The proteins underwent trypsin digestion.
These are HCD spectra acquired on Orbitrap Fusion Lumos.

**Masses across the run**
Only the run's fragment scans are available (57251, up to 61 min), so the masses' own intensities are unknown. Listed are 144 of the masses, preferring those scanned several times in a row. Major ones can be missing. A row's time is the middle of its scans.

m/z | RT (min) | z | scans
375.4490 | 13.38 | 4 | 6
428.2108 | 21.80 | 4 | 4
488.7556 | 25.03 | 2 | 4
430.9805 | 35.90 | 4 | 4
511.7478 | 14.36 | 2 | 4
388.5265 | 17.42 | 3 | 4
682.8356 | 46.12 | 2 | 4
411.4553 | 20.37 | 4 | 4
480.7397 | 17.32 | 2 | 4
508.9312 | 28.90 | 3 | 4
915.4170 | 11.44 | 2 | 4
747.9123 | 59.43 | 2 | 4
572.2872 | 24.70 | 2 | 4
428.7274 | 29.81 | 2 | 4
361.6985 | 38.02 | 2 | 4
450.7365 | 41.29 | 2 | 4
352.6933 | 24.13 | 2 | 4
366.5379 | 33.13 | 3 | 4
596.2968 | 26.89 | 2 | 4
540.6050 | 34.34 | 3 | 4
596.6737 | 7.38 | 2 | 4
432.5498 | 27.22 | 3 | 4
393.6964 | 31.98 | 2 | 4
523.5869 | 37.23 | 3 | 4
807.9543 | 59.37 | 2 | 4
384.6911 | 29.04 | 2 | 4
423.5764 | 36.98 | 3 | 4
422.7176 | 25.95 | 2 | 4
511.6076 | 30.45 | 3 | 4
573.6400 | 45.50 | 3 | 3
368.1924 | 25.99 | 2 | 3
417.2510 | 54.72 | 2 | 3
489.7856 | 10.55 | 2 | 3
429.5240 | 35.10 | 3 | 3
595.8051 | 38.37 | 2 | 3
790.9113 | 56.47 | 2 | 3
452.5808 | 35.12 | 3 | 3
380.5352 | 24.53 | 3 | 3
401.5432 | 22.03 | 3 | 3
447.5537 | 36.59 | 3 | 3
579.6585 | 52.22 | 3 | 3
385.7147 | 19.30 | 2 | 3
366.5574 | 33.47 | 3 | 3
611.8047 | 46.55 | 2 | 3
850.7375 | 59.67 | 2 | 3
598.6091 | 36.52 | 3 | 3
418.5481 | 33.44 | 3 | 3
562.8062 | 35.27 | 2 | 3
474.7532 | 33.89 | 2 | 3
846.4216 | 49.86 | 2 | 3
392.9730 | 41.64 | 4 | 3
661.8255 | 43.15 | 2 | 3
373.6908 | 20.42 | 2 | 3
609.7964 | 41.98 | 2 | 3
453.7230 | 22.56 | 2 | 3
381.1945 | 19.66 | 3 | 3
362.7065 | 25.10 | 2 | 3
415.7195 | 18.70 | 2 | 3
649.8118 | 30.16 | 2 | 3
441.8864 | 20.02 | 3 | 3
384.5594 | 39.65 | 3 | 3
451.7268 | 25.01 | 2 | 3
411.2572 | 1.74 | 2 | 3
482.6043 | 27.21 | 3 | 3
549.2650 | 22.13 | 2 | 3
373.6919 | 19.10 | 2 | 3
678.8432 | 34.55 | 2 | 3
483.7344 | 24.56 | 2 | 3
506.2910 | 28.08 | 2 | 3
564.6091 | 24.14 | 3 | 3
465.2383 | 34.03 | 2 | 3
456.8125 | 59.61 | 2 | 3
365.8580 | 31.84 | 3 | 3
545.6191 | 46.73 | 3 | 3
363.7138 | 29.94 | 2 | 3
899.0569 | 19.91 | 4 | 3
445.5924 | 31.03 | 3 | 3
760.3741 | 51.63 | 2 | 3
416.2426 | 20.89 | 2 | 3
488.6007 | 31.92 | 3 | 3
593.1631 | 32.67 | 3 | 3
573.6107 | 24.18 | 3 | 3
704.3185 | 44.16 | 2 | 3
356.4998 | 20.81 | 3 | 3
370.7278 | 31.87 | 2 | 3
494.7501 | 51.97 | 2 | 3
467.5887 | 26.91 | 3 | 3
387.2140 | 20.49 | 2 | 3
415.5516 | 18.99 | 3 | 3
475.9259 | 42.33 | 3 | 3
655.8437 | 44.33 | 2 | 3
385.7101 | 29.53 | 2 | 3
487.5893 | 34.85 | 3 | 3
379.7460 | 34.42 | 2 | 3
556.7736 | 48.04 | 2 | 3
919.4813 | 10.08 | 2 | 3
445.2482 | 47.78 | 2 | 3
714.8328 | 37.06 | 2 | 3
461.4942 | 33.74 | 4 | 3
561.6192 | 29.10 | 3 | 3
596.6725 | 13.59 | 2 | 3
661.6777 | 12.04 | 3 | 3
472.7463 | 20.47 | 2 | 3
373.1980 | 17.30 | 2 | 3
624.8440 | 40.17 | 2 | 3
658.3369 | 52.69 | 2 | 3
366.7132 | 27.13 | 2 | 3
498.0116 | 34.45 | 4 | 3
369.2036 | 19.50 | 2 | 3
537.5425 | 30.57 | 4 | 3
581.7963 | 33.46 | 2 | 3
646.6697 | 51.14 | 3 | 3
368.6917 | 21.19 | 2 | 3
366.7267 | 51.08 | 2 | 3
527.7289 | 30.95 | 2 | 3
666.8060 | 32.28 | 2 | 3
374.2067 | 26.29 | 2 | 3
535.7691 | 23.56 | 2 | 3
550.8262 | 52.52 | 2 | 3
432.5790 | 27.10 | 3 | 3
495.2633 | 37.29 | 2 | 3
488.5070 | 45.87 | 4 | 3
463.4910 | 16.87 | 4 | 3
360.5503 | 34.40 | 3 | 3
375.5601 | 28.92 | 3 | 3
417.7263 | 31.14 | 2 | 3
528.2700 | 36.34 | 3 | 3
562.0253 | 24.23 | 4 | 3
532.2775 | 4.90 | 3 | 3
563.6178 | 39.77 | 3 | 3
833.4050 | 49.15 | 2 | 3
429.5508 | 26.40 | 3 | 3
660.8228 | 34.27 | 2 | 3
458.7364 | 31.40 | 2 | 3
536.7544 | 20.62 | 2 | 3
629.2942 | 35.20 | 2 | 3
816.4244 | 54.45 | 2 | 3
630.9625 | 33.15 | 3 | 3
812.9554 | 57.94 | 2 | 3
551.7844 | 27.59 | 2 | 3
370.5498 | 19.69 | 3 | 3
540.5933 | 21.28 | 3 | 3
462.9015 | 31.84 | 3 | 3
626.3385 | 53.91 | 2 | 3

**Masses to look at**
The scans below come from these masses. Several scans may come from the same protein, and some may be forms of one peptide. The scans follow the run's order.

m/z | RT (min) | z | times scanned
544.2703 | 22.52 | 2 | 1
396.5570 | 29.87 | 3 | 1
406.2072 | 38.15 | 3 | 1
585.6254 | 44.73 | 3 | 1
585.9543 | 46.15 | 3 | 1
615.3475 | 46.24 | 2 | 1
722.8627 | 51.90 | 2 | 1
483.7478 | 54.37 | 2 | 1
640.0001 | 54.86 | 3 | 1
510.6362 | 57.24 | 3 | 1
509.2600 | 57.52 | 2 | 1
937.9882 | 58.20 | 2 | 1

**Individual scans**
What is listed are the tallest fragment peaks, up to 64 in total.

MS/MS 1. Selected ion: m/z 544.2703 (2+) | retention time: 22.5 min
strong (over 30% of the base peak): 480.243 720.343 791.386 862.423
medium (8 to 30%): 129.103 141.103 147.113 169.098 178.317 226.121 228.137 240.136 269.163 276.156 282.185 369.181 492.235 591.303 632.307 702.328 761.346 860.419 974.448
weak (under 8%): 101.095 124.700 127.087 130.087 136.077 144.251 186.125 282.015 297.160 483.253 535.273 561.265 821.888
Explained peaks: 147.113 y1 +K, 276.156 y2 +E, 492.235 y4 +SE, 591.303 y5 +V, 720.343 y6 +E, 791.386 y7 +A, 862.423 y8 +A, 480.243 y9^2 +P, 226.121 b3 +AGP, 297.160 b4 +A, 129.103 y1-H2O, 130.087 y1-NH3, 702.328 y6-H2O, 269.163 a4, 535.273 parent-H2O^2, 141.103 internal-PA-CO, 169.098 internal-PA, 240.136 internal-PAA, 369.181 internal-PAAE
Proposed sequence: AGPAAEVSEEK [very high]

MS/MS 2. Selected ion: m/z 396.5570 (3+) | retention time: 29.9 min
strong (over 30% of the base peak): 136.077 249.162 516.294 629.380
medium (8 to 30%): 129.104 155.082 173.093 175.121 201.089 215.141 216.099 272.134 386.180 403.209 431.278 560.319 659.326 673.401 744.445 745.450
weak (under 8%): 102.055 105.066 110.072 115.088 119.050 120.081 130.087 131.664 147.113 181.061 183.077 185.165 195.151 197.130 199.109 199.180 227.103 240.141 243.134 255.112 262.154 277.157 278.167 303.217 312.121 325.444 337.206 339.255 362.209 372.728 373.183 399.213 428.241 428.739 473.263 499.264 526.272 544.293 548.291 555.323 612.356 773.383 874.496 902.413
Explained peaks: 175.121 y1 +R, 303.217 y2 +K, 431.278 y3 +Q, 560.319 y4 +E, 673.401 y5 +L, 337.206 y5^2, 744.445 y6 +A, 372.728 y6^2, 243.134 b2 +LE, 428.241 y7-H2O^2, 428.739 y7-NH3^2, 215.141 a2, 102.055 imm E, 745.450 y6 M+1
Proposed sequence: LEAEALEQKR isolated at M+1 [very high]

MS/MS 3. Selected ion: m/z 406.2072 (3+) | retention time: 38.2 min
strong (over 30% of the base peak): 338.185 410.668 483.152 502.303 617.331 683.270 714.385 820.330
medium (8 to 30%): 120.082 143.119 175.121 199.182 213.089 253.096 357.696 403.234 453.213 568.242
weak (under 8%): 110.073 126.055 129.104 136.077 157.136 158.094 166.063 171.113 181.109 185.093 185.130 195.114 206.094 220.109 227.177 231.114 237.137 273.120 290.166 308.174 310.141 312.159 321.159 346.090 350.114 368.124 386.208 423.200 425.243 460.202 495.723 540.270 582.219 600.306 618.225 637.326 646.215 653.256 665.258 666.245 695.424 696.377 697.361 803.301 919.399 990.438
Explained peaks: 175.121 y1 +R, 338.185 y2 +Y, 453.213 y3 +D, 568.242 y4 +D, 683.270 y5 +D, 820.330 y6 +H, 410.668 y6^2, 919.399 y7 +V, 460.202 y7^2, 990.438 y8 +A, 495.723 y8^2, 227.177 b2 +LI, 158.094 y1-NH3, 321.159 y2-NH3, 665.258 y5-H2O, 666.245 y5-NH3, 803.301 y6-NH3, 199.182 a2, 143.119 internal-AV-CO, 157.136 internal-IA-CO, 171.113 internal-AV, 185.130 internal-IA, 237.137 internal-VH, 253.096 internal-HD, 308.174 internal-AVH, 346.090 internal-DDD, 368.124 internal-HDD, 423.200 internal-AVHD, 483.152 internal-HDDD, 110.073 imm H, 136.077 imm Y
Proposed sequence: LIAVHDDDYR [very high]

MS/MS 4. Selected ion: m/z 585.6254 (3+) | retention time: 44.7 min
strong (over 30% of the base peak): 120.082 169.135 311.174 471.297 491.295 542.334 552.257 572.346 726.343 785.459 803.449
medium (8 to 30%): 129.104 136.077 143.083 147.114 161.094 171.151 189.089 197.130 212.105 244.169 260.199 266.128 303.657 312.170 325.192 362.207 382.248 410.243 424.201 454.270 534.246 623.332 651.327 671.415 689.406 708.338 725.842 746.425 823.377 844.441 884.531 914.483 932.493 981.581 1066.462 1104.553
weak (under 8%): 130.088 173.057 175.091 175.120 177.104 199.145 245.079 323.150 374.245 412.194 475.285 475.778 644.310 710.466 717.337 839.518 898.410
Explained peaks: 147.114 y1 +K, 260.199 y2 +L, 374.245 y3 +N, 471.297 y4 +P, 542.334 y5 +A, 689.406 y6 +F, 746.425 y7 +G, 803.449 y8 +G, 932.493 y9 +E, 1104.553 y11 +GD, 266.128 b3 +AGH, 323.150 b4 +G, 424.201 b5 +T, 552.257 b6 +Q, 651.327 b7 +V, 823.377 b9 +GD, 412.194 b9^2, 1066.462 b12 +EGG, 129.104 y1-H2O, 130.088 y1-NH3, 454.270 y4-NH3, 914.483 y9-H2O, 534.246 b6-H2O, 623.332 a7, 325.192 internal-PNL, 120.082 imm F
Proposed sequence: AGHGTQVGDEGGFAPNLK [very high]
Looks chimeric with: STPVNVPISQK/2 at m/z 585.34, with 189.089 b2, 362.207 y3, 572.346 y5, 671.415 y6, 785.459 y7, 884.531 y8, 981.581 y9

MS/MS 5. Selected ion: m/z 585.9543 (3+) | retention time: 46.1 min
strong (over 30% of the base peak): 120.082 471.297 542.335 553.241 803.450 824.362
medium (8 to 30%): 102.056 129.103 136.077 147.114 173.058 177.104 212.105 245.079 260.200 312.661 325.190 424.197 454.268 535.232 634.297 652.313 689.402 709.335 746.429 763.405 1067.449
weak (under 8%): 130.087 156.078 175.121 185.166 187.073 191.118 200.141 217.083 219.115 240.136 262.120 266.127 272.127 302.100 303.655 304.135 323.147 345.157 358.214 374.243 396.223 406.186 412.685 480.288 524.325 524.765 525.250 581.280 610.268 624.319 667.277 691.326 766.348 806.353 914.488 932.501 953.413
Compared with scan 4, this peptide measures about 0.99 Da heavier. Shared peaks include scan 4's y2, y3, y4, y5, y6, y7, y8 and y9. Moved by the same mass, divided by the ion's charge: scan 4's b6 to 553.241, b7 to 652.313, b9 to 824.362, b9^2 to 412.685, b12 to 1067.449.
Explained peaks: 147.114 y1 +K, 260.200 y2 +L, 374.243 y3 +N, 471.297 y4 +P, 542.335 y5 +A, 689.402 y6 +F, 746.429 y7 +G, 803.450 y8 +G, 932.501 y9 +E, 266.127 b3 +AGH, 323.147 b4 +G, 424.197 b5 +T, 553.241 b6 +Q[Deamidated], 652.313 b7 +V, 709.335 b8 +G, 824.362 b9 +D, 412.685 b9^2, 953.413 b10 +E, 1067.449 b12 +GG, 129.103 y1-H2O, 130.087 y1-NH3, 454.268 y4-NH3, 914.488 y9-H2O, 406.186 b5-H2O, 535.232 b6-H2O, 634.297 b7-H2O, 691.326 b8-H2O, 806.353 b9-H2O, 525.250 a6, 624.319 a7, 173.058 internal-GD, 187.073 internal-EG, 191.118 internal-FA-CO, 212.105 internal-PN, 217.083 internal-DE-CO, 219.115 internal-FA, 245.079 internal-DE, 262.120 internal-GGF, 272.127 internal-VGD, 302.100 internal-GDE, 325.190 internal-PNL, 102.056 imm E, 120.082 imm F
Proposed sequence: AGHGTQ[Deamidated]VGDEGGFAPNLK [very high]

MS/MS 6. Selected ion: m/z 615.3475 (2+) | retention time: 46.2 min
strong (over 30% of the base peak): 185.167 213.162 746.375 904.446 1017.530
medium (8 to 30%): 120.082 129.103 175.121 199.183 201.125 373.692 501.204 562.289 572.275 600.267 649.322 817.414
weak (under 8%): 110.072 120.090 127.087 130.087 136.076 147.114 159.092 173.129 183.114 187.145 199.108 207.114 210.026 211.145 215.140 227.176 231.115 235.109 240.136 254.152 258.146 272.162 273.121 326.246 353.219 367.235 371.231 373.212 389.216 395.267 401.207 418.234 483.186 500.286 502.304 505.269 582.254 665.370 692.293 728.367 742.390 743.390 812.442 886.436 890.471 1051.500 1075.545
Explained peaks: 147.114 y1 +K, 418.234 y3 +D[Carbamidomethyl]V, 505.269 y4 +S, 562.289 y5 +G, 649.322 y6 +S, 746.375 y7 +P, 373.692 y7^2, 817.414 y8 +A, 904.446 y9 +S, 1017.530 y10 +I, 213.162 b2 +VL, 326.246 b3 +I, 129.103 y1-H2O, 130.087 y1-NH3, 401.207 y3-NH3, 728.367 y7-H2O, 886.436 y9-H2O, 395.267 b4-H2O, 185.167 a2, 173.129 internal-IS-CO, 183.114 internal-IS-H2O, 199.183 internal-LI-CO, 201.125 internal-IS, 227.176 internal-LI, 254.152 internal-ISA-H2O, 272.162 internal-ISA, 600.267 internal-PSGSD[Carbamidomethyl]V
Proposed sequence: VLISAPSGSD[Carbamidomethyl]VK [moderate]

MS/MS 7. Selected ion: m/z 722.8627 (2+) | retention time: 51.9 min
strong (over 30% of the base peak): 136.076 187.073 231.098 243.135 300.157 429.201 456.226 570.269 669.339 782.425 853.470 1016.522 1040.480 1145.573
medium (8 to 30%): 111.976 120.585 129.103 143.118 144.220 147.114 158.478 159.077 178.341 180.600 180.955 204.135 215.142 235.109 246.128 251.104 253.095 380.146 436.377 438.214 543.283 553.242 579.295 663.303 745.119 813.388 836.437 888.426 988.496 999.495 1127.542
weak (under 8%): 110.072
Explained peaks: 147.114 y1 +K, 204.135 y2 +G, 456.226 y4 +HN[Deamidated], 570.269 y5 +N, 669.339 y6 +V, 782.425 y7 +I, 853.470 y8 +A, 1016.522 y9 +Y, 1145.573 y10 +E, 187.073 b2 +DA, 300.157 b3 +L, 429.201 b4 +E, 663.303 b6 +YA, 129.103 y1-H2O, 438.214 y4-H2O, 553.242 y5-NH3, 836.437 y8-NH3, 999.495 y9-NH3, 1127.542 y10-H2O, 159.077 a2, 215.142 internal-LE-CO, 235.109 internal-YA, 243.135 internal-LE, 253.095 internal-HN[Deamidated], 110.072 imm H, 136.076 imm Y
Proposed sequence: DALEYAIVNHN[Deamidated]GK [very high]

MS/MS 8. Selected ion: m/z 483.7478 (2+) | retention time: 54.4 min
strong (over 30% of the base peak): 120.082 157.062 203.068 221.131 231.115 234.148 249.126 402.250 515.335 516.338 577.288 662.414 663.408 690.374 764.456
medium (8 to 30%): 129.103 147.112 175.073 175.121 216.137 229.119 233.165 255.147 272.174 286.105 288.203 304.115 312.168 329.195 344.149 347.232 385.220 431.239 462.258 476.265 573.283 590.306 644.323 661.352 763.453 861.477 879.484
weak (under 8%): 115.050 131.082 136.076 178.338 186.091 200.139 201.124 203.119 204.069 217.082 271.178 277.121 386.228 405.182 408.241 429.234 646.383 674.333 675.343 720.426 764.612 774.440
Explained peaks: 147.112 y1 +K, 234.148 y2 +S, 347.232 y3 +I, 462.258 y4 +D, 577.288 y5 +D, 690.374 y6 +L, 277.121 b2 +EF, 129.103 y1-H2O, 216.137 y2-H2O, 249.126 a2, 344.149 internal-LDD, 120.082 imm F
Proposed sequence: EFLDDISK [very high]
Looks chimeric with: SDTFINLR/2 at m/z 483.26, with 175.121 y1, 203.068 b2, 288.203 y2, 304.115 b3, 402.250 y3, 515.335 y4, 763.453 y6

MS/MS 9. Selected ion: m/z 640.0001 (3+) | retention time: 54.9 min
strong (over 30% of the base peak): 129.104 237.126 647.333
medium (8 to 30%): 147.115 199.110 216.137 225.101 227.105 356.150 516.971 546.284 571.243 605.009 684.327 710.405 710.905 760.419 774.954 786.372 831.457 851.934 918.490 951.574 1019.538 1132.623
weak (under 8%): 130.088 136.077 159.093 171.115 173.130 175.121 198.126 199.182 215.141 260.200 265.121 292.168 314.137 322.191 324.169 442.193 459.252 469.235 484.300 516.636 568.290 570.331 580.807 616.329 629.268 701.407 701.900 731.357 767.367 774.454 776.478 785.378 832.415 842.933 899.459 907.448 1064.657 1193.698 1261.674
Explained peaks: 175.121 y1 +R, 322.191 y2 +F, 459.252 y3 +H, 546.284 y4 +S, 647.333 y5 +T, 324.169 y5^2, 760.419 y6 +I, 831.457 y7 +A, 918.490 y8 +S, 1019.538 y9 +T, 1132.623 y10 +L, 1261.674 y11 +E, 851.934 y15^2, 568.290 y15^3, 216.137 b2 +SK, 786.372 b7, 899.459 b8 +L, 842.933 y15-H2O^2, 198.126 b2-H2O, 199.110 b2-NH3, 314.137 internal-PTD, 571.243 internal-PTDQE, 684.327 internal-PTDQEL
Proposed sequence: SKPTDQELTSAITSHFR [very high]

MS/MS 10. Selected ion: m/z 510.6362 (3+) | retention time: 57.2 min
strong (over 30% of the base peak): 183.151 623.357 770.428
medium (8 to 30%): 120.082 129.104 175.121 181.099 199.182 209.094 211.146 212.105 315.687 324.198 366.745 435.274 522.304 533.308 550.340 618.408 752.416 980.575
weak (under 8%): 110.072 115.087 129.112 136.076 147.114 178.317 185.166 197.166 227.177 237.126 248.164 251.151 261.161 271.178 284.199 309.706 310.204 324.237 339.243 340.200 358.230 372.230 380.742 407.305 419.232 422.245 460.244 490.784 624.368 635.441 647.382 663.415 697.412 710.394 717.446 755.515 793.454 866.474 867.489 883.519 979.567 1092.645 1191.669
Explained peaks: 175.121 y1 +R, 435.274 y3 +FL, 522.304 y4 +S, 623.357 y5 +T, 770.428 y6 +F, 883.519 y7 +L, 980.575 y8 +P, 490.784 y8^2, 1191.669 y10 +PN, 211.146 b2 +PL, 339.243 b3 +K, 550.340 b5 +PN, 647.382 b6 +P, 324.198 b6^2, 380.742 b7^2 +L, 271.178 y2-NH3, 752.416 y6-H2O, 866.474 y7-NH3, 533.308 b5-NH3, 315.687 b6-NH3^2, 372.230 b7-NH3^2, 183.151 a2, 212.105 internal-PN, 261.161 internal-LF, 340.200 internal-KPN, 422.245 internal-PNPL, 120.082 imm F
Proposed sequence: PLKPNPLFTSFLR [very high]

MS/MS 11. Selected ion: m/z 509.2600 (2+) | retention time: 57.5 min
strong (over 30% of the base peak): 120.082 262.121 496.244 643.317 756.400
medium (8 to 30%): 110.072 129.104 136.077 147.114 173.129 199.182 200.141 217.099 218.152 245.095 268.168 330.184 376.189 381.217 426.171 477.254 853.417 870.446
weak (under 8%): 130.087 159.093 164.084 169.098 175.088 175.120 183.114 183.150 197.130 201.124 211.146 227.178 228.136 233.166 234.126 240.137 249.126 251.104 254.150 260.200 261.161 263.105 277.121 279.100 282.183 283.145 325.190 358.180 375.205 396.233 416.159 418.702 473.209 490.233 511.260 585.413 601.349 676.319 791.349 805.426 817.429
Explained peaks: 147.114 y1 +K, 218.152 y2 +A, 381.217 y3 +Y, 496.244 y4 +D, 643.317 y5 +F, 756.400 y6 +L, 870.446 y7 +N, 262.121 b2 +FN, 375.205 b3 +L, 129.104 y1-H2O, 130.087 y1-NH3, 200.141 y2-H2O, 201.124 y2-NH3, 853.417 y7-NH3, 245.095 b2-NH3, 358.180 b3-NH3, 234.126 a2, 228.136 internal-NL, 233.166 internal-LF-CO, 251.104 internal-DY-CO, 261.161 internal-LF, 263.105 internal-FD, 279.100 internal-DY, 376.189 internal-LFD, 426.171 internal-FDY, 490.233 internal-NLFD, 120.082 imm F, 136.077 imm Y
Proposed sequence: FNLFDYAK [very high]

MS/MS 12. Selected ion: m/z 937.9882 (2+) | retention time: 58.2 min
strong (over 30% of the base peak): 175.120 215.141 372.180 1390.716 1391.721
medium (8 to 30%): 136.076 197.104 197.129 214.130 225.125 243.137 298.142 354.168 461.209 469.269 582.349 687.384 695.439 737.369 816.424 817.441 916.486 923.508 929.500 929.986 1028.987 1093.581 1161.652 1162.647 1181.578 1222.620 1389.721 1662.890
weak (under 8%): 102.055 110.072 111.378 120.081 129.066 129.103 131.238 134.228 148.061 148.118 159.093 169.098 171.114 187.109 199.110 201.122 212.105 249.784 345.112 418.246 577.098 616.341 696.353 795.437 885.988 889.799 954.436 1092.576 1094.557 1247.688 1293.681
Explained peaks: 175.120 y1 +R, 616.341 y5, 687.384 y6 +A, 816.424 y7 +E, 929.500 y8 +L, 1092.576 y9 +Y, 1389.721 y12 +PAE, 243.137 b2 +EI, 372.180 b3 +E, 225.125 b2-H2O, 354.168 b3-H2O, 102.055 a1, 215.141 a2, 298.142 internal-PAE, 461.209 internal-PAEY, 136.076 imm Y, 1093.581 y9 M+1, 1390.716 y12 M+1, 1391.721 y12 M+2
Proposed sequence: EIEIPAEYLEAAQIER isolated at M+1 [very high]

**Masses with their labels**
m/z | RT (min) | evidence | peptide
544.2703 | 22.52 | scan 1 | AGPAAEVSEEK
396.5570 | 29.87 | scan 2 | LEAEALEQKR isolated at M+1
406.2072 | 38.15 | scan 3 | LIAVHDDDYR
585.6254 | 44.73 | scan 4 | AGHGTQVGDEGGFAPNLK
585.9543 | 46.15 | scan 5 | AGHGTQ[Deamidated]VGDEGGFAPNLK
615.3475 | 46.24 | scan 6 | VLISAPSGSD[Carbamidomethyl]VK (uncertain)
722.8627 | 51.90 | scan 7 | DALEYAIVNHN[Deamidated]GK
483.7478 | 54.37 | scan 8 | EFLDDISK
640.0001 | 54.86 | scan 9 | SKPTDQELTSAITSHFR
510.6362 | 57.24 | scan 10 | PLKPNPLFTSFLR
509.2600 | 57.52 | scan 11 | FNLFDYAK
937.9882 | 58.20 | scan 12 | EIEIPAEYLEAAQIER isolated at M+1